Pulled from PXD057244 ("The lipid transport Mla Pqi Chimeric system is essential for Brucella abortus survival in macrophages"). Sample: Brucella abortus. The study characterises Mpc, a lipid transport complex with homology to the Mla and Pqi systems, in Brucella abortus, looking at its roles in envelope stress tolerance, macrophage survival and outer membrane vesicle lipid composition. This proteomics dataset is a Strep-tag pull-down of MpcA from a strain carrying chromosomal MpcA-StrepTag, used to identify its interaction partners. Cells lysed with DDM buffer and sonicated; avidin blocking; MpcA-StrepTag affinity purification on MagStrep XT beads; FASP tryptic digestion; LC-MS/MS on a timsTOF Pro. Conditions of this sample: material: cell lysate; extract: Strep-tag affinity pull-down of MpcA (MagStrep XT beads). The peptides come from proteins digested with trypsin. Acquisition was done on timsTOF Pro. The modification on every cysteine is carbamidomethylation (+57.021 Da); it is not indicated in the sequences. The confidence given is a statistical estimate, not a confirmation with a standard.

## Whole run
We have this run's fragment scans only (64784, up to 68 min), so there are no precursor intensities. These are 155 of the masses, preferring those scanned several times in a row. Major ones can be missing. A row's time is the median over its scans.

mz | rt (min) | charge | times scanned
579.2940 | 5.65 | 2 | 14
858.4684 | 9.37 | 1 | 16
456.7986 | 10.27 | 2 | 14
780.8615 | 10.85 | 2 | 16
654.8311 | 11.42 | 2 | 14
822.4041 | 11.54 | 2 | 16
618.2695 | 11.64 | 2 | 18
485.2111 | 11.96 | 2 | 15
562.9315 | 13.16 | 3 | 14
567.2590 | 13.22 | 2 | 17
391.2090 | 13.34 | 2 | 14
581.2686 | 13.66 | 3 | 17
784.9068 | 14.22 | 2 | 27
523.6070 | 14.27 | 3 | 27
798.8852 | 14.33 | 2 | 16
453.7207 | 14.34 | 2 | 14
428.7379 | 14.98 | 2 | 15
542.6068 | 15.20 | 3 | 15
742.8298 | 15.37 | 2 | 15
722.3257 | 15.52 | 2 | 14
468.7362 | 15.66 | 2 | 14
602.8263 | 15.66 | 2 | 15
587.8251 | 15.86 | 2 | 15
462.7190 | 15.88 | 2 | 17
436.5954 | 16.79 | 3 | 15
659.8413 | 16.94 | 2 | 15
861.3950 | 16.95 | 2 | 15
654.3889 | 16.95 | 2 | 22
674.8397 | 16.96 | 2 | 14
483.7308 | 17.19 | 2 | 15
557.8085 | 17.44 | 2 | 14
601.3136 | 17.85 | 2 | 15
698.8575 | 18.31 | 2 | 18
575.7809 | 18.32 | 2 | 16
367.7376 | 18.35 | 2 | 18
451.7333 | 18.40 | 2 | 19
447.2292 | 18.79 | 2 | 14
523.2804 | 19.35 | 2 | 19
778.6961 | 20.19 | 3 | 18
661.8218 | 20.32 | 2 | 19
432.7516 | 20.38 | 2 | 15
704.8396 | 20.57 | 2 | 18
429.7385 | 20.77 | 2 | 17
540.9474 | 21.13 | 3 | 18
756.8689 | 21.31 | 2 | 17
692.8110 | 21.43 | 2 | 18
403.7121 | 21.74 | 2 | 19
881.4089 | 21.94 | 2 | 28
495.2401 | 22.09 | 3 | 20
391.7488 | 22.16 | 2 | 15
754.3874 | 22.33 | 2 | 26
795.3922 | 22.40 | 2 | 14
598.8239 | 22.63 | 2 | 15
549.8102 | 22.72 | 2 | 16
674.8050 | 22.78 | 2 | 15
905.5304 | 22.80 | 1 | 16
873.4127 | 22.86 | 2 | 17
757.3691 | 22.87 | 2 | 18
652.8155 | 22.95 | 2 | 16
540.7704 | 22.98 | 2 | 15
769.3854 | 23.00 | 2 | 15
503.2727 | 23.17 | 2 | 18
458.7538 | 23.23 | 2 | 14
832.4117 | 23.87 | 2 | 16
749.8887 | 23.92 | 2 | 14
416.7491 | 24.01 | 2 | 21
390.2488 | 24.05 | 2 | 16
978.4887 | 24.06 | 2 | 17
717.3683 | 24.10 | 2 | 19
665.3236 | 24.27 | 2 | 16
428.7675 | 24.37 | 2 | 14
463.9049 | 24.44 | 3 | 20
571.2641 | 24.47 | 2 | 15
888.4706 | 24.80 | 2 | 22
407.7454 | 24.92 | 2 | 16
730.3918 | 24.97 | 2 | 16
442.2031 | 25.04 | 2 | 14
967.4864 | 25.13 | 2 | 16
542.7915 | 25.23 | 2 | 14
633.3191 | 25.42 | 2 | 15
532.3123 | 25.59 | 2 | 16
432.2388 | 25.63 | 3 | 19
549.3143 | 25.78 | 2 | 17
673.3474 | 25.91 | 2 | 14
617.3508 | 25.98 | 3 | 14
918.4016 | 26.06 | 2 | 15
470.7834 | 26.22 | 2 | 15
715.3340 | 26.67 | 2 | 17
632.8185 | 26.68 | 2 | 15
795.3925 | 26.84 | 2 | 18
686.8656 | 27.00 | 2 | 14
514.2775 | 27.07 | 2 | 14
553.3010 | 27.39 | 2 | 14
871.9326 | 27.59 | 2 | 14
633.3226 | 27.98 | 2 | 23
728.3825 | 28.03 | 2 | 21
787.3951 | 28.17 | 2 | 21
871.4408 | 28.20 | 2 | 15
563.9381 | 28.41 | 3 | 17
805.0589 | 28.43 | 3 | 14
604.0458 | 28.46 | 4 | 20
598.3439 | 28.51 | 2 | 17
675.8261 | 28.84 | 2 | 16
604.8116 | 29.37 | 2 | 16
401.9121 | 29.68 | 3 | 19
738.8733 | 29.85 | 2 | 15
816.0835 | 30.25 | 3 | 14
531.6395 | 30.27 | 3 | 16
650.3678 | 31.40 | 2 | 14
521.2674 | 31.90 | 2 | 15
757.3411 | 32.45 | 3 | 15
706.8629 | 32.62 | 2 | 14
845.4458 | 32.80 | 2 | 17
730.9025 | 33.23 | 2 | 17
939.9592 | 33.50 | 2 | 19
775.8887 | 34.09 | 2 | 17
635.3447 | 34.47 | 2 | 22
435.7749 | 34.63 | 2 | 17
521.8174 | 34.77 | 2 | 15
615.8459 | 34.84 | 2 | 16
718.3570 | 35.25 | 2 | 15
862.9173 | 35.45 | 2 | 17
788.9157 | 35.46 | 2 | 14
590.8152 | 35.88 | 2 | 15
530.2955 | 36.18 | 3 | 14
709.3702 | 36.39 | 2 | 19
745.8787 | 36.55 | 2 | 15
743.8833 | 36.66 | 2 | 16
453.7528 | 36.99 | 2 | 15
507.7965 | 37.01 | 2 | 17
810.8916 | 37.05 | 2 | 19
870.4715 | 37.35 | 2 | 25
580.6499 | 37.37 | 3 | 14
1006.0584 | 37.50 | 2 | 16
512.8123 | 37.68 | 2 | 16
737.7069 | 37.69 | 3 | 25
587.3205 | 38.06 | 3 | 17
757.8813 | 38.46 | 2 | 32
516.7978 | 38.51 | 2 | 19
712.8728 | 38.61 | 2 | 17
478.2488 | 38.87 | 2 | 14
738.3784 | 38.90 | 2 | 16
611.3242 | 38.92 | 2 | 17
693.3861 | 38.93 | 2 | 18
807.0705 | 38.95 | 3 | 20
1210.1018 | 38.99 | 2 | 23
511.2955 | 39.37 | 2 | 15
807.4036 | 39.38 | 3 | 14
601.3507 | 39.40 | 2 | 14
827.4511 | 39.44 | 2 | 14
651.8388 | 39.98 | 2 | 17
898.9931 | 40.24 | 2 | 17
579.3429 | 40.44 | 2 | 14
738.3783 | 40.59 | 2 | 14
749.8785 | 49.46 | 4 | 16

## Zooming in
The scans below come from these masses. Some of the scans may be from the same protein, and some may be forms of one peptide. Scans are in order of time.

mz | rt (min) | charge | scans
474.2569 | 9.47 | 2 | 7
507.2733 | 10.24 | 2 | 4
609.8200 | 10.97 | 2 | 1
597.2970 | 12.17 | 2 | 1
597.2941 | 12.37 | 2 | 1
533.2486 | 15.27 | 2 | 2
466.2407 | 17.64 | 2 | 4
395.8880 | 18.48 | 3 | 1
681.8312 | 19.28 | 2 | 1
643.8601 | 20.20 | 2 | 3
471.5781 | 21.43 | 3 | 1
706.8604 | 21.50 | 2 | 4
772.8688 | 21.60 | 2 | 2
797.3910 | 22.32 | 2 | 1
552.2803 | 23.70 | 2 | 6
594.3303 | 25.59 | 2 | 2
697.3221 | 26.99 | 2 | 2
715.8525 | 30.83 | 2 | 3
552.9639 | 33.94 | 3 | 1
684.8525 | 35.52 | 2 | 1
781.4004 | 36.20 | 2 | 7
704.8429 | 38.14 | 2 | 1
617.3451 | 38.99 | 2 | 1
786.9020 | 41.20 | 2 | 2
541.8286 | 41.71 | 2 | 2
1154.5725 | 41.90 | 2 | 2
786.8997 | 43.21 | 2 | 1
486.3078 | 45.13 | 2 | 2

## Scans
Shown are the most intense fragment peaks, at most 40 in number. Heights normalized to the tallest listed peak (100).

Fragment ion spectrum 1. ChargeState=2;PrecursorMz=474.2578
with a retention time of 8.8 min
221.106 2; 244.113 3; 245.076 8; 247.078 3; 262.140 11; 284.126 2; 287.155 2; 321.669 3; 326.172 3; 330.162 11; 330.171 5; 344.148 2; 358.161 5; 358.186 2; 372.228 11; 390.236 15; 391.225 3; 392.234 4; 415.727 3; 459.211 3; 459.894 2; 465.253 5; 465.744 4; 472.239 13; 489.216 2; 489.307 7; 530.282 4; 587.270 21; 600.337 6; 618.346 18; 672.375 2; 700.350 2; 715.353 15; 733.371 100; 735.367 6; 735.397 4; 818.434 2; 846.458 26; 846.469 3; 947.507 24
Assignments: y(2) 262.140, y(3) 390.236, y(4) 489.307, y(5) 618.346, y(6) 733.371, y(7) 846.458, b(3) 330.162, b(4) 459.211, y(3)-H2O 372.228, y(5)-H2O 600.337, y(6)-H2O 715.353, y(6)-H2O²⁺ 358.186, precursor-H2O²⁺ 465.253, precursor-NH3²⁺ 465.744, precursor 947.507, int(DE) 245.076, int(DEV) 344.148, int(LDE) 358.161, int(DEVK) 472.239
Putative IDs:
* TLDEVKDK 99%

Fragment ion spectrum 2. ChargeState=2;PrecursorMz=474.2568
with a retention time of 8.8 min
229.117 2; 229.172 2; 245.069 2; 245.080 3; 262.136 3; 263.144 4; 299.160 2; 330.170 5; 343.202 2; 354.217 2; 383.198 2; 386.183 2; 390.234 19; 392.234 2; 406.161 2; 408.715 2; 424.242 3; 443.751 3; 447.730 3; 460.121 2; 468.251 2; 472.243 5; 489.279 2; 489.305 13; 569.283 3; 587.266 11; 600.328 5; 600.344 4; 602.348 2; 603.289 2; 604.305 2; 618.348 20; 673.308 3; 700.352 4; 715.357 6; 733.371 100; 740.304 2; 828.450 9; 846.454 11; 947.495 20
The same precursor as scan 1 and at about the same time. The peaks in common include scan 1's b(3), y(2), y(3), y(4), y(5), y(6) and y(7).
Assignments: y(2) 262.136, y(3) 390.234, y(4) 489.305, y(5) 618.348, y(6) 733.371, y(7) 846.454, b(3) 330.170, y(5)-H2O 600.328, y(6)-H2O 715.357, y(7)-H2O 828.450, int(LD) 229.117, int(DEVK) 472.243
Putative IDs:
* TLDEVKDK 99%

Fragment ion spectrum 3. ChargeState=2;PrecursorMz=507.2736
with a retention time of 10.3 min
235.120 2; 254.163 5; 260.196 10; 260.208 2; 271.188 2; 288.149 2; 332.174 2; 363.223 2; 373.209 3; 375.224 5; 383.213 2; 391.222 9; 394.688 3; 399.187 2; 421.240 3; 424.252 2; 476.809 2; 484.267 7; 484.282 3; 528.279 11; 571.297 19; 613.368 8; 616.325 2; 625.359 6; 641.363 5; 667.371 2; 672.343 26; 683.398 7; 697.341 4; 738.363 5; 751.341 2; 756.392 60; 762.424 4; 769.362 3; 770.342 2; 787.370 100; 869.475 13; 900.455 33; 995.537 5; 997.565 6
Assignments: y(3) 383.213, y(4) 484.267, y(5) 571.297, y(6) 672.343, y(7) 787.370, y(8) 900.455, y(7)-H2O 769.362, y(7)-NH3 770.342
Putative IDs:
* IIDTSTAHR 99%

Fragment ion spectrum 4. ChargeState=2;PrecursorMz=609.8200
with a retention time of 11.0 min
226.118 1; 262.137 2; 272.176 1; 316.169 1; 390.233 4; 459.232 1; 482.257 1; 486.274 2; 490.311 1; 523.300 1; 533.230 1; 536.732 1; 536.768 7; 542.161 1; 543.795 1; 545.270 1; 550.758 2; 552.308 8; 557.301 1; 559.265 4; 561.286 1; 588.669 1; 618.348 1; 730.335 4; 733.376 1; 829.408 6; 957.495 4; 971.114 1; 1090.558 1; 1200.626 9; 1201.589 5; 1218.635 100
Against scan 1, the neutral mass is about 271.12 Da heavier. Recurring here: that scan's y(2), y(3), y(5) and y(6). Shifted by that mass: that scan's b(4) to 730.335 (b(6) here).
Assignments: y(2) 262.137, y(3) 390.233, y(5) 618.348, y(6) 733.376, y(9)²⁺ 552.308, b(4) 486.274, b(6) 730.335, b(7) 829.408, b(8) 957.495, b(9)²⁺ 536.768, y(9)-NH3²⁺ 543.795, precursor 1218.635
Putative IDs:
* DRTLDEVKDK 99%

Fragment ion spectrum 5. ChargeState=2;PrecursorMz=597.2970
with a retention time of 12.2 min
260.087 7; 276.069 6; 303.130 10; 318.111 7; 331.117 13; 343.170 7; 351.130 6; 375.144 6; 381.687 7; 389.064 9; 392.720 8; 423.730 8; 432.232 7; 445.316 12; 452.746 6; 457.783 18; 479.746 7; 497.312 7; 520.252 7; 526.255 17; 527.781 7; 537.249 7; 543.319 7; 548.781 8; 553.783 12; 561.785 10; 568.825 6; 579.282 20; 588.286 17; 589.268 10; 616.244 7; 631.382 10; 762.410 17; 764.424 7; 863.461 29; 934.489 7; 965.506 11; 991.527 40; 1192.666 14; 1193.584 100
Assignments: y(4) 445.316, y(6) 631.382, y(7) 762.410, y(8) 863.461, y(8)²⁺ 432.232, y(9) 934.489, y(10) 991.527, y(11)²⁺ 553.783, b(3) 260.087, y(5)-NH3 543.319, y(8)-NH3²⁺ 423.730, b(7)-H2O 616.244, precursor-H2O²⁺ 588.286, precursor 1193.584, int(MAD) 318.111
Putative IDs:
* SDGATMADVAKK 99%

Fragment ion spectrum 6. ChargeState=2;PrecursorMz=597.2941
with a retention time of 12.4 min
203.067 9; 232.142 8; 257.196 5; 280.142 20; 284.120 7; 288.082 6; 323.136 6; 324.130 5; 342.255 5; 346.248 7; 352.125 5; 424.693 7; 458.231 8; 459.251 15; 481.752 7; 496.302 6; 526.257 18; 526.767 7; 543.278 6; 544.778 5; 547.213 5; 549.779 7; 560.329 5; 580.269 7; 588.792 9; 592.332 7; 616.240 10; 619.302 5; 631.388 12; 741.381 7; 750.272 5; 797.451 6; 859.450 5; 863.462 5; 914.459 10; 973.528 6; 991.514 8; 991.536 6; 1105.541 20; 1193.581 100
Same precursor as scan 5 and at about the same time. Recurring here: scan 5's y(6), y(8) and y(10).
Assignments: y(3) 346.248, y(5) 560.329, y(6) 631.388, y(8) 863.462, y(10) 991.514, b(2) 203.067, y(2)-H2O 257.196, y(9)-NH3²⁺ 459.251, y(10)-H2O 973.528, y(11)-H2O²⁺ 544.778, b(7)-H2O 616.240, precursor-NH3²⁺ 588.792, precursor 1193.581
Putative IDs:
* SDGATMADVAKK 90%

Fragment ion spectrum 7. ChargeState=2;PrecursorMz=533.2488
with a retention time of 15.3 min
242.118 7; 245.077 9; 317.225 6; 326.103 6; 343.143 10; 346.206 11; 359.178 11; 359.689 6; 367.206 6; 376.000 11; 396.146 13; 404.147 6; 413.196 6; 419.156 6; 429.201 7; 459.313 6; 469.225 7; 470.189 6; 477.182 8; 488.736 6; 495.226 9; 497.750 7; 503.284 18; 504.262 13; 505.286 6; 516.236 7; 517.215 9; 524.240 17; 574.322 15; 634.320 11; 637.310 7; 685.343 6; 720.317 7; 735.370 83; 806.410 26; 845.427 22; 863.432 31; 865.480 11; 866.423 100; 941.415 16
Compared with scan 6, the neutral mass is about 128.09 Da lighter. Shifted by that mass: scan 6's y(6) to 503.284 (y(5) here), y(8) to 735.370 (y(7) here), y(10) to 863.432 (y(9) here).
Assignments: y(5) 503.284, y(6) 634.320, y(7) 735.370, y(8) 806.410, y(9) 863.432, y(9)-H2O 845.427, precursor-H2O²⁺ 524.240
Putative IDs:
* SDGATMADVAK 99%

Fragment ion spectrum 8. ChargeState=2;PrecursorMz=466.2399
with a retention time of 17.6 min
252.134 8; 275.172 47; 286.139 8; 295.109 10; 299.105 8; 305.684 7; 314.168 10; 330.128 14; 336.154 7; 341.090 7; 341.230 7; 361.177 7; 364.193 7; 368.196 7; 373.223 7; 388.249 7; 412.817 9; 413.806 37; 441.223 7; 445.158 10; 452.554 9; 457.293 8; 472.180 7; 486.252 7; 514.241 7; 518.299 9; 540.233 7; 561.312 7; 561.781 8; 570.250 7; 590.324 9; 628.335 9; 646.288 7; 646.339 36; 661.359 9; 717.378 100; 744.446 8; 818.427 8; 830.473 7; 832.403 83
Assignments: y(3) 275.172, y(6) 646.339, y(7) 717.378, y(8) 832.403, b(3) 286.139, y(6)-H2O 628.335, int(ELA) 314.168, int(AEE) 330.128, int(DAEE) 445.158
Putative IDs:
* VDAEELAGK 99%

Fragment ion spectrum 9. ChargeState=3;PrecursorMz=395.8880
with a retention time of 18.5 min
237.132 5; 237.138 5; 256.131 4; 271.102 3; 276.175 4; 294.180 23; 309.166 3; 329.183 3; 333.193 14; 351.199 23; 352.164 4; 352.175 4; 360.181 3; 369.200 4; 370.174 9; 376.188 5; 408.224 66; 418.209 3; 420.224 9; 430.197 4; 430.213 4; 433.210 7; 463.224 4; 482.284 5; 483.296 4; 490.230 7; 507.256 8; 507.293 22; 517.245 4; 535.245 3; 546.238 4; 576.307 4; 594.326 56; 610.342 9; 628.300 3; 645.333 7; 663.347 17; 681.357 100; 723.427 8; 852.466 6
Assignments: y(3) 369.200, y(4) 482.284, y(5) 610.342, y(6) 723.427, y(7) 852.466, b(2) 237.132, b(4) 463.224, b(5) 576.307, y(3)-NH3 352.175
Putative IDs:
* HVPELQLHGR 90%

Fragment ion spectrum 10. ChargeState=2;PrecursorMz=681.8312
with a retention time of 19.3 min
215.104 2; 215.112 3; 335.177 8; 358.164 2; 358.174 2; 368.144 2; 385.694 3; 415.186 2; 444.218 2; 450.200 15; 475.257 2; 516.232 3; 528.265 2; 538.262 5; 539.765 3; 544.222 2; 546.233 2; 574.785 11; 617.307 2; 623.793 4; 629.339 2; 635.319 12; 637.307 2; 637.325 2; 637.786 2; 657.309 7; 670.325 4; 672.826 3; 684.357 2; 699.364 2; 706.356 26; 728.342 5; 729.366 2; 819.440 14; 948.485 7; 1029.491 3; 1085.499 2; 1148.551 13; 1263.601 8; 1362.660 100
Against scan 8, this peptide measures about 431.18 Da heavier. Shifted by that mass: that scan's y(3) to 706.356 (y(7) here), y(7) to 1148.551 (y(11) here), y(8) to 1263.601 (y(12) here).
Assignments: y(3) 335.177, y(4) 450.200, y(6) 635.319, y(7) 706.356, y(8) 819.440, y(9) 948.485, y(11) 1148.551, y(11)²⁺ 574.785, y(12) 1263.601, b(2) 215.104, b(4) 415.186, b(5) 544.222, b(6) 657.309, b(7) 728.342, b(11) 1085.499, y(6)-H2O 617.307, y(12)-NH3²⁺ 623.793, a(5) 516.232, precursor-H2O²⁺ 672.826, precursor 1362.660, int(GKDG) 358.174
Putative IDs:
* VDAEELAGKDGMK 99%

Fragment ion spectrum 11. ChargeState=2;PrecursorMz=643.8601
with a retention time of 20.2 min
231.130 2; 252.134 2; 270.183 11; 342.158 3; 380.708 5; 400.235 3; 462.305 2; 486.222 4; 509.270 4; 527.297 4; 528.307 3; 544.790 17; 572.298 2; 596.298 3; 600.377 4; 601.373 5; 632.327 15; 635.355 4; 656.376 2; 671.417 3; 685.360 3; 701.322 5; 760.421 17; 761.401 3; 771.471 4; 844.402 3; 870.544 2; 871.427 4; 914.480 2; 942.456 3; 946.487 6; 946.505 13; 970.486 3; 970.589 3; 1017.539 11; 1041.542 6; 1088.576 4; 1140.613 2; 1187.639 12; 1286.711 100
Assignments: y(6) 632.327, y(7) 760.421, y(7)²⁺ 380.708, y(8) 946.505, y(9) 1017.539, y(9)²⁺ 509.270, y(10) 1088.576, y(10)²⁺ 544.790, y(11) 1187.639, b(3) 270.183, b(5) 527.297, b(9) 970.486, b(10) 1041.542, b(11) 1140.613, precursor-NH3²⁺ 635.355, precursor 1286.711
Putative IDs:
* VVAAWKGEEAVK 99%

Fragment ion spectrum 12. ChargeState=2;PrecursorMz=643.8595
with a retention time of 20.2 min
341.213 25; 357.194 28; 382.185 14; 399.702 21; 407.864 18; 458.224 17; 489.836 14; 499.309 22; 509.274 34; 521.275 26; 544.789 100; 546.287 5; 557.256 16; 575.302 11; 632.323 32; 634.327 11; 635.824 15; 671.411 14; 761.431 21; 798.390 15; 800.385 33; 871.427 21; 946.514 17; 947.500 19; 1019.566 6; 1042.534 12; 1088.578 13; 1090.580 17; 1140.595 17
Same precursor as scan 11 and at about the same time. The peaks in common include scan 11's b(11), y(6), y(8), y(9)²⁺, y(10) and y(10)²⁺.
Assignments: y(5) 575.302, y(6) 632.323, y(8) 946.514, y(9)²⁺ 509.274, y(10) 1088.578, y(10)²⁺ 544.789, b(4) 341.213, b(10)²⁺ 521.275, b(11) 1140.595
Putative IDs:
* VVAAWKGEEAVK 99%

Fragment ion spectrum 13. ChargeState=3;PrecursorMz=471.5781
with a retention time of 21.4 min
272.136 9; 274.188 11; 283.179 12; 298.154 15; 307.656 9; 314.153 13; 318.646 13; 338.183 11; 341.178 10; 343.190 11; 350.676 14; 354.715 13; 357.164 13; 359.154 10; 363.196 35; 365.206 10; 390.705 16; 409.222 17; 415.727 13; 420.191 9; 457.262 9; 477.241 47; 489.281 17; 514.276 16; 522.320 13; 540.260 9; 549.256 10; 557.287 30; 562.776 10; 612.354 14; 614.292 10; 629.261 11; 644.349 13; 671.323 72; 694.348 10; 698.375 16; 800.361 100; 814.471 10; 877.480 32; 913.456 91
Assignments: y(3) 363.196, y(4) 477.241, y(5) 614.292, y(5)²⁺ 307.656, y(6) 671.323, y(7) 800.361, y(8) 913.456, y(10)²⁺ 557.287
Putative IDs:
* EAVSLLEGHNSTR 99%

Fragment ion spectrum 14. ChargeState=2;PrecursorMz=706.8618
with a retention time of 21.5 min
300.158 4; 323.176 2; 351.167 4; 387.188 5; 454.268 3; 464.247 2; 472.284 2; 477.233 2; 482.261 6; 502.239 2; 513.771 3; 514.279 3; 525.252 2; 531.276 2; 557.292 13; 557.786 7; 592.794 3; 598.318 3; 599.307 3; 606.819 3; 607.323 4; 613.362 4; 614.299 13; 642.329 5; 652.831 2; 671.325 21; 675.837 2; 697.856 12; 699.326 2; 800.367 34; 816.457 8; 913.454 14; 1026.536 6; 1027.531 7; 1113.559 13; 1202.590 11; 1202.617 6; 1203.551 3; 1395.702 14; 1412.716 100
The same neutral mass as scan 13, at another charge and at about the same time. Shared peaks include scan 13's y(4), y(5), y(6), y(7), y(8) and y(10)²⁺.
Assignments: y(4) 477.233, y(5) 614.299, y(6) 671.325, y(7) 800.367, y(8) 913.454, y(9) 1026.536, y(9)²⁺ 513.771, y(10) 1113.559, y(10)²⁺ 557.292, y(11)²⁺ 606.819, y(12)²⁺ 642.329, b(3) 300.158, b(4) 387.188, b(6) 613.362, y(11)-NH3²⁺ 598.318, b(5)-H2O 482.261, precursor-H2O²⁺ 697.856, precursor 1412.716, y(11)²⁺ isotope 607.323, y(9) isotope 1027.531
Putative IDs:
* EAVSLLEGHNSTR 99%

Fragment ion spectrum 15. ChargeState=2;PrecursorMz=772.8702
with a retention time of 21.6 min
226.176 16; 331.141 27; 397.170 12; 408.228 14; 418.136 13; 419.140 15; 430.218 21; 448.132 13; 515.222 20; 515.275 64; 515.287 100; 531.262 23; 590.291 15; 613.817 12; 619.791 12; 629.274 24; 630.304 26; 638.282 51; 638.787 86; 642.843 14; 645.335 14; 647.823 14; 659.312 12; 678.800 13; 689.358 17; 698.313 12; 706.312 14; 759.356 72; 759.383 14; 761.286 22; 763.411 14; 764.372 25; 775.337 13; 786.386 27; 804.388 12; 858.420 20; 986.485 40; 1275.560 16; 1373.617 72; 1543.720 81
Assignments: y(5) 515.287, y(6) 630.304, y(7) 759.356, y(8) 858.420, y(9) 986.485, y(11) 1275.560, y(11)²⁺ 638.282, b(4) 430.218, b(7) 786.386, y(11)-H2O²⁺ 629.274, y(12)-H2O²⁺ 678.800, precursor-NH3²⁺ 764.372
Putative IDs:
* VAVCEQVEDPAEAK 99%

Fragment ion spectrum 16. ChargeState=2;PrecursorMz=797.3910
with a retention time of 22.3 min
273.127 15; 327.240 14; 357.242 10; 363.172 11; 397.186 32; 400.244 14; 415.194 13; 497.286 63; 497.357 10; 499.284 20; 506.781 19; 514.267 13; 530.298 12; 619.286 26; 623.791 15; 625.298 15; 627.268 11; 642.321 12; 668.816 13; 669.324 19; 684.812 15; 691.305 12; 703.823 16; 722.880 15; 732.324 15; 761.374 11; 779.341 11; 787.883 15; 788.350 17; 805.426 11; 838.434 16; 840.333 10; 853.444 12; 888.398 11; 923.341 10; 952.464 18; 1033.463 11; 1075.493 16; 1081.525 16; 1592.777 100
Assignments: y(8) 952.464, b(6) 415.194, b(7) 514.267, b(8) 642.321, b(6)-H2O 397.186, b(8)-NH3 625.298
Putative IDs:
* GASGAAVQNM[+15.9949]NLM[+15.9949]LGK 60%

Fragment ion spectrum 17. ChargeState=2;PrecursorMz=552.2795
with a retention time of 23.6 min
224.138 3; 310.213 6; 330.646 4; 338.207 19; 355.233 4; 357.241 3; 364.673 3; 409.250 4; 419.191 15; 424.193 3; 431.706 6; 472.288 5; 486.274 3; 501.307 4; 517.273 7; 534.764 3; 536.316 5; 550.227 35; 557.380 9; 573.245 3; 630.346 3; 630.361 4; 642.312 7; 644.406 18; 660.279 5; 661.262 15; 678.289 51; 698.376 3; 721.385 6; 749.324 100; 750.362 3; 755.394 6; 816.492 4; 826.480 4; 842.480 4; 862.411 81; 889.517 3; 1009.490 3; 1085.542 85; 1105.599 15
Assignments: y(3) 419.191, y(4) 550.227, y(5) 678.289, y(6) 749.324, y(7) 862.411, y(7)²⁺ 431.706, b(3) 355.233, y(5)-H2O 660.279, y(5)-NH3 661.262, y(5)-H2O²⁺ 330.646, b(2)-H2O 224.138, b(3)-NH3 338.207, b(4)-NH3 409.250, b(5)-H2O 536.316
Putative IDs:
* QLIAQMEDR 99%

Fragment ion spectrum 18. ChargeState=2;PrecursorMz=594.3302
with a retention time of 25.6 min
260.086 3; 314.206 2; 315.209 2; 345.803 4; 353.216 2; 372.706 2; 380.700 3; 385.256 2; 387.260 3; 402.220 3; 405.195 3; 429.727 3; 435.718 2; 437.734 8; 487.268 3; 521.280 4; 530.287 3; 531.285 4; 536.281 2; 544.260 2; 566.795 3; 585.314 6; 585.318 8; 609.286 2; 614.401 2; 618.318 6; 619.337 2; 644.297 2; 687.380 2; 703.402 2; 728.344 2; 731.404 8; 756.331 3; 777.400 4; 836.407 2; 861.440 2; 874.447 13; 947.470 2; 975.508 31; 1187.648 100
Assignments: y(3) 405.195, y(5) 619.337, y(7) 777.400, y(8) 874.447, y(8)²⁺ 437.734, y(9) 975.508, b(3) 314.206, precursor-H2O²⁺ 585.318, precursor 1187.648
Putative IDs:
* LVTPGTLTEEK 99%

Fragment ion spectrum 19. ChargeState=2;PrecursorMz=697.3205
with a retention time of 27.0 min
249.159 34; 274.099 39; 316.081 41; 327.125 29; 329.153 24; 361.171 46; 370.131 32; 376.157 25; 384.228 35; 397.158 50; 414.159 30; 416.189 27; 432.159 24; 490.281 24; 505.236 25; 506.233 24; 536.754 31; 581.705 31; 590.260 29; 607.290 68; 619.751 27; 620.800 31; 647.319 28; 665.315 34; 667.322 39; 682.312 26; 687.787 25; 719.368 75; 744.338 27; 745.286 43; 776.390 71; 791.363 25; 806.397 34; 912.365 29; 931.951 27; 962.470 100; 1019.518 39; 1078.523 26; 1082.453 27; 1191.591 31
Assignments: y(4) 505.236, y(6) 719.368, y(7) 776.390, y(8) 962.470, b(5)-H2O 414.159
Putative IDs:
* DSATGWGLTNESR 99%

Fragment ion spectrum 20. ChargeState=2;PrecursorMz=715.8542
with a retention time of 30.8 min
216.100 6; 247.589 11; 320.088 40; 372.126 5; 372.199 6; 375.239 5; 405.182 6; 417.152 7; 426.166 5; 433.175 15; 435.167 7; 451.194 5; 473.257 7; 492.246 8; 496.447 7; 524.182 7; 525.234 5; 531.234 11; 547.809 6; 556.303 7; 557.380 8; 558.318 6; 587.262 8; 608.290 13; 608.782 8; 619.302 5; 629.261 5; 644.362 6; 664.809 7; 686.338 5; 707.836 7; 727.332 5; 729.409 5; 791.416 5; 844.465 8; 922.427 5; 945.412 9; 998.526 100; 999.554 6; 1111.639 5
Assignments: no ion series assigned
Putative IDs: no confident match

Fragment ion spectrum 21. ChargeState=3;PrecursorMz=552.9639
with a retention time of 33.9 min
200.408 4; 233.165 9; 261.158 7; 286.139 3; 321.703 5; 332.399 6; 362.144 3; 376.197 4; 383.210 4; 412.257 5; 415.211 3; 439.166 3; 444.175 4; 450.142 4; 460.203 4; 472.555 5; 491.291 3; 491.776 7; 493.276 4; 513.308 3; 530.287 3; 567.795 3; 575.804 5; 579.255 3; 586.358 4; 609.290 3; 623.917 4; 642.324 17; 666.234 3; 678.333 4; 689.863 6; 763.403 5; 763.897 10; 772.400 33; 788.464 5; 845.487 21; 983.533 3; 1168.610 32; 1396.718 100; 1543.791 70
Assignments: y(7) 788.464, y(8) 845.487, y(9)²⁺ 491.776, y(11) 1168.610, y(12)²⁺ 642.324, y(13) 1396.718, y(14) 1543.791, y(14)²⁺ 772.400, b(2) 261.158, y(11)-H2O²⁺ 575.804, y(13)-H2O²⁺ 689.863, a(2) 233.165, int(IDG) 286.139, int(GLQI) 412.257
Putative IDs:
* IFIDGEHGTTGLQIR 99%

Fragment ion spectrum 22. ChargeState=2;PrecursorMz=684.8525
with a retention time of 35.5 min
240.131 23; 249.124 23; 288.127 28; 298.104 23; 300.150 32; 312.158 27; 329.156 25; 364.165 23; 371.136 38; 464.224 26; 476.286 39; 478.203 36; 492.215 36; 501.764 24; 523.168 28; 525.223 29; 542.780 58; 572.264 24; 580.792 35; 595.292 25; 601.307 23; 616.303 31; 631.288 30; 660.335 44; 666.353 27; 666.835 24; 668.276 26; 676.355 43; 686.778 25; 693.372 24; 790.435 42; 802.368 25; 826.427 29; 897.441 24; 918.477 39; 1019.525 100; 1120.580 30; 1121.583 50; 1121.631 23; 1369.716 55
Assignments: y(6) 676.355, y(8) 918.477, y(9) 1019.525, y(10) 1120.580, b(2) 249.124
Putative IDs:
* FTTTELAELESK 90%

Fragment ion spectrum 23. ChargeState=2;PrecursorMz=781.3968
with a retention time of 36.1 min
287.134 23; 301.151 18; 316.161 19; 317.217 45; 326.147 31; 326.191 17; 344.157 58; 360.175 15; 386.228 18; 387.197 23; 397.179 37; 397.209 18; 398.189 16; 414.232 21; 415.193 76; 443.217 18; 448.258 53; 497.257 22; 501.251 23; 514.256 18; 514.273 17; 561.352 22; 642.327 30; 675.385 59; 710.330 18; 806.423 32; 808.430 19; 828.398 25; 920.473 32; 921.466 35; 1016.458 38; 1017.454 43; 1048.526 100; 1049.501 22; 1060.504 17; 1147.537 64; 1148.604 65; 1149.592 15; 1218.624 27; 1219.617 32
Assignments: y(3) 317.217, y(4) 448.258, y(5) 561.352, y(6) 675.385, y(7) 806.423, y(8) 920.473, y(9) 1048.526, y(11) 1218.624, b(5) 344.157, b(6) 415.193, b(7) 514.256, b(8) 642.327, b(5)-H2O 326.147, b(6)-H2O 397.179, a(5) 316.161, a(6) 387.197, int(ASGA) 287.134, y(11) isotope 1219.617
Putative IDs:
* GASGAAVQNMNLMLGK 99%
Further peaks fit a co-eluting peptide: AAASIMGMNNVYYR (2+), giving b(4) 301.151, b(5) 414.232, y(6) 828.398, y(8) 1016.458

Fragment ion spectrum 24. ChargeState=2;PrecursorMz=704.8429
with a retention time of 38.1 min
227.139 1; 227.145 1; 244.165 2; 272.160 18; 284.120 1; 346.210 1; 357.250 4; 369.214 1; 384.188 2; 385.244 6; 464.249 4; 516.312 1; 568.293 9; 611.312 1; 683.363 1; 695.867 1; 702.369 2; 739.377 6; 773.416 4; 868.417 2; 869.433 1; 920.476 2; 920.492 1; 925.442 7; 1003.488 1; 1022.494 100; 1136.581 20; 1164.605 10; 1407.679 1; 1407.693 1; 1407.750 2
Assignments: y(3) 346.210, y(5) 516.312, y(7) 702.369, y(8) 773.416, y(9) 920.476, y(11) 1164.605
Putative IDs:
* EDPFFADAVAQAK 90%
Further peaks fit a co-eluting peptide: TGILPGEGAFYGPK (2+), giving y(2) 244.165, b(3) 272.160, b(4) 385.244, y(4) 464.249, y(7) 739.377, y(8) 868.417, y(9) 925.442, y(10) 1022.494

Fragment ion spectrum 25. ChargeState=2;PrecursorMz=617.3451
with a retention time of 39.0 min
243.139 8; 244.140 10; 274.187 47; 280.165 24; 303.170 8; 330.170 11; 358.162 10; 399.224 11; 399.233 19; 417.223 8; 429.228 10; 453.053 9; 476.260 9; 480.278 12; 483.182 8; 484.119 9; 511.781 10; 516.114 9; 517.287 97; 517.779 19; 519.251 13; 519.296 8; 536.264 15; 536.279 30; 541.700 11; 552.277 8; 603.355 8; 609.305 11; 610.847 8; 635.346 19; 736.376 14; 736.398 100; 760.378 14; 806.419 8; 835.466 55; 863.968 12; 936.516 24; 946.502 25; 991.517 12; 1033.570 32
Assignments: y(2) 274.187, y(4) 536.279, y(5) 635.346, y(6) 736.398, y(7) 835.466, y(8) 936.516, y(9) 1033.570, y(9)²⁺ 517.287, b(4) 399.224, y(4)-NH3 519.251, b(3)-H2O 280.165, b(5)-H2O 480.278
Putative IDs:
* LSPTVTVFDVR 99%

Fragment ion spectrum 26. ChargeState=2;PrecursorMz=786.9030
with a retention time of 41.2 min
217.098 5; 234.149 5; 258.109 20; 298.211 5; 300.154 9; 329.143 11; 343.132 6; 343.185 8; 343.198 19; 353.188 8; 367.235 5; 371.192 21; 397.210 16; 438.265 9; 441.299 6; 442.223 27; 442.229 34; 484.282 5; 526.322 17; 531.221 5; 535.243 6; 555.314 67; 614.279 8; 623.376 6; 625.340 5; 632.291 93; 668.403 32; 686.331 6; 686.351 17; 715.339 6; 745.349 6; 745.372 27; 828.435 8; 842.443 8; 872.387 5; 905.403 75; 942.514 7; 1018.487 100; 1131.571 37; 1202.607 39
Assignments: y(6) 632.291, y(7) 745.372, y(8) 905.403, y(9) 1018.487, y(10) 1131.571, y(11) 1202.607, b(3) 258.109, b(4) 371.192, b(5) 442.229, b(6) 555.314, b(7) 668.403, b(8) 828.435, y(6)-H2O 614.279, a(4) 343.198, int(IAI) 298.211, int(ADI) 300.154
Putative IDs:
* AADIAILCLPDDASK 99%

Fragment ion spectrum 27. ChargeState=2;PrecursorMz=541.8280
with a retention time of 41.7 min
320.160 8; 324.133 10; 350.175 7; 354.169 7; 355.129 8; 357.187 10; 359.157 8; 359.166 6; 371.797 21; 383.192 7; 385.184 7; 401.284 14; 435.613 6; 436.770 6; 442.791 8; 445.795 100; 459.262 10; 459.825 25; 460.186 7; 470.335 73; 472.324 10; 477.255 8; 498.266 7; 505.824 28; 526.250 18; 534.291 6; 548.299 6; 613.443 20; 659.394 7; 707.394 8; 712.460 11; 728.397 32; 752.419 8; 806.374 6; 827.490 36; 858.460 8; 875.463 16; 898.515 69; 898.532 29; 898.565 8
Assignments: y(4) 470.335, y(6) 712.460, y(7) 827.490, y(8) 898.532
Putative IDs:
* ALADELPLLK 90%

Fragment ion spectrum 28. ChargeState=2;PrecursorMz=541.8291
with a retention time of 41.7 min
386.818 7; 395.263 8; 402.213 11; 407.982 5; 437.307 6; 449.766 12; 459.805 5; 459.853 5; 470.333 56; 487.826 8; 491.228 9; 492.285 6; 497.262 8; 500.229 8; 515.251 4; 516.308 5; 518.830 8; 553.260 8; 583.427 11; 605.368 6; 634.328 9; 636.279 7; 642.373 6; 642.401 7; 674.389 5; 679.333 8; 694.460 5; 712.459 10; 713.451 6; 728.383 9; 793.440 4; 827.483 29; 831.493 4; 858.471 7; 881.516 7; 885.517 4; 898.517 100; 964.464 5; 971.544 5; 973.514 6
Same precursor as scan 27 and at about the same time. Shared peaks include that scan's y(4), y(6), y(7) and y(8).
Assignments: y(4) 470.333, y(6) 712.459, y(7) 827.483, y(8) 898.517, y(8)²⁺ 449.766, b(5) 500.229
Putative IDs:
* ALADELPLLK 99%

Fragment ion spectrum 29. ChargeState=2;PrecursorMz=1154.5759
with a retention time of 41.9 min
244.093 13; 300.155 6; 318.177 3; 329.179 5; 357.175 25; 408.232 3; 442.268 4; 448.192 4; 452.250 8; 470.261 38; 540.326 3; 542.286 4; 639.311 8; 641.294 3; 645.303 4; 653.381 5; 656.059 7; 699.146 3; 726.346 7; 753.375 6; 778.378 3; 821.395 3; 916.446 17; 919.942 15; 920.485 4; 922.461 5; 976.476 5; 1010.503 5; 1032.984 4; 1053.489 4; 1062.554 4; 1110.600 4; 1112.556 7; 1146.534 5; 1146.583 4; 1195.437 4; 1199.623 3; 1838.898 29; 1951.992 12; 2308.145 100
Assignments: y(4) 318.177, y(7) 639.311, y(8) 726.346, y(11) 1010.503, y(16)²⁺ 778.378, y(19) 1838.898, y(19)²⁺ 919.942, y(20) 1951.992, y(20)²⁺ 976.476, b(3) 244.093, b(4) 357.175, b(5) 470.261, b(8) 753.375, b(9) 916.446, b(11) 1112.556, b(5)-H2O 452.250, a(5) 442.268, precursor 2308.145
Putative IDs:
* DAGLLPADYPVSVNAVSGYTGGGK 90%

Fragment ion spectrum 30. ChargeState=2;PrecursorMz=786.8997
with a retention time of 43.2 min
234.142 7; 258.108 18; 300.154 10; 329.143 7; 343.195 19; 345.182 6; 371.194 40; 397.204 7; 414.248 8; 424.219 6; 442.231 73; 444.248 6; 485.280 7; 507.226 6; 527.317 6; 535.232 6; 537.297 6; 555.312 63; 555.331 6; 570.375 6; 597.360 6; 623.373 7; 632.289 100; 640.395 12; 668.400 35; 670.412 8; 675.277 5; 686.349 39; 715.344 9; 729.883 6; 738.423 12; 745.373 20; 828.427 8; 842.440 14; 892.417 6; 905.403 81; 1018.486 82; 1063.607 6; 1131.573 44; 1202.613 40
The same precursor as scan 26, but 2 min later. The peaks in common include that scan's b(7), b(8), y(6), y(7), y(8), y(9), y(10) and y(11).
Assignments: y(2) 234.142, y(5) 535.232, y(6) 632.289, y(7) 745.373, y(8) 905.403, y(9) 1018.486, y(10) 1131.573, y(11) 1202.613, b(3) 258.108, b(4) 371.194, b(5) 442.231, b(6) 555.312, b(7) 668.400, b(8) 828.427, b(5)-H2O 424.219, b(6)-H2O 537.297, a(6) 527.317, int(ADI) 300.154
Putative IDs:
* AADIAILCLPDDASK 99%

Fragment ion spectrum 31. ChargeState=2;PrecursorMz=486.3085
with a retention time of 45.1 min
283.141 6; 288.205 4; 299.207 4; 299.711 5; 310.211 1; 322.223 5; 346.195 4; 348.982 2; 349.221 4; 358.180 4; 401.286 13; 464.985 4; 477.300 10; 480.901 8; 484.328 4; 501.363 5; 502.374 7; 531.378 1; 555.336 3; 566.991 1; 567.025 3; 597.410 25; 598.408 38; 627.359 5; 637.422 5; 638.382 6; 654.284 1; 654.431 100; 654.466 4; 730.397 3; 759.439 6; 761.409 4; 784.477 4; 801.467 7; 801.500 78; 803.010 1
Assignments: y(2) 288.205, y(3) 401.286, y(5) 597.410, y(5)²⁺ 299.207, y(6) 654.431, y(7) 801.500, y(7)-NH3 784.477, precursor-H2O²⁺ 477.300, int(PVL) 310.211
Putative IDs:
* GIFGPVLLR 99%

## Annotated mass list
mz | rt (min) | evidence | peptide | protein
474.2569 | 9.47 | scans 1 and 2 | TLDEVKDK | Parvulin-like PPIase (Q57D00)
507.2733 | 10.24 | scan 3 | IIDTSTAHR | argC
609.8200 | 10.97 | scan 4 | DRTLDEVKDK | Parvulin-like PPIase (Q57D00)
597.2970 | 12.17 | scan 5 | SDGATMADVAKK | Parvulin-like PPIase (Q57D00)
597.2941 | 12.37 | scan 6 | SDGATMADVAKK | Parvulin-like PPIase (Q57D00)
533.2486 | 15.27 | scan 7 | SDGATMADVAK | Parvulin-like PPIase (Q57D00)
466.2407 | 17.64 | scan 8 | VDAEELAGK | argC
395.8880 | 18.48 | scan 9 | HVPELQLHGR | argC
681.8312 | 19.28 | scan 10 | VDAEELAGKDGMK | argC
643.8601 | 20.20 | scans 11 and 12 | VVAAWKGEEAVK | Parvulin-like PPIase (Q57D00)
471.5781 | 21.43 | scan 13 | EAVSLLEGHNSTR | argC
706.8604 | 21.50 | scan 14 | EAVSLLEGHNSTR | argC
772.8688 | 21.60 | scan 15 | VAVCEQVEDPAEAK | mutS
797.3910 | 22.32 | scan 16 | GASGAAVQNM[+15.9949]NLM[+15.9949]LGK (uncertain) | argC, if the peptide is right
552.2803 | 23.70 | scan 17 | QLIAQMEDR | argC
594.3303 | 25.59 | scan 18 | LVTPGTLTEEK | mutS
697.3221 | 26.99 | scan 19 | DSATGWGLTNESR | nosZ
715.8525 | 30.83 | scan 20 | unlabelled | -
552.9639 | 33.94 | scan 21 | IFIDGEHGTTGLQIR | argC
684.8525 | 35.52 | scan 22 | FTTTELAELESK | mutS
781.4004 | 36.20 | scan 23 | GASGAAVQNMNLMLGK | argC
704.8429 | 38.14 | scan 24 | EDPFFADAVAQAK | nosZ
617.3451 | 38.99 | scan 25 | LSPTVTVFDVR | nosZ
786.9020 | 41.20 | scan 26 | AADIAILCLPDDASK | argC
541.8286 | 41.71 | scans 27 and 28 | ALADELPLLK | mutS
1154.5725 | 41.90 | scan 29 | DAGLLPADYPVSVNAVSGYTGGGK | argC
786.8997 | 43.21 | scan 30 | AADIAILCLPDDASK | argC
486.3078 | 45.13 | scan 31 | GIFGPVLLR | Parvulin-like PPIase (Q57D00)

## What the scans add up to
- Scans 1, 2, 4, 5, 6, 7, 11, 12 and 31: 6 peptides of Parvulin-like PPIase (BruAb1_1145, Q57D00). These scans cover residues 343-351, 395-406 and 473-494 of its 628 residues.
- Scans 3, 8, 9, 10, 13, 14, 17, 21, 23, 26, 29 and 30: 10 peptides of N-acetyl-gamma-glutamyl-phosphate reductase (argC, Q57DW4). These scans cover residues 5-19, 50-86, 131-163, 184-193, 259-271 and 295-310 of its 310 residues. Scan 16 may belong here too.
- Scans 15, 18, 22, 27 and 28: 4 peptides of DNA mismatch repair protein MutS (mutS, Q57FM9). These scans cover residues 104-117, 132-142, 439-448 and 536-547 of its 910 residues.
- Scans 19, 24 and 25: 3 peptides of Nitrous-oxide reductase (nosZ, Q576Z2). These scans cover residues 96-108, 343-353 and 512-524 of its 639 residues.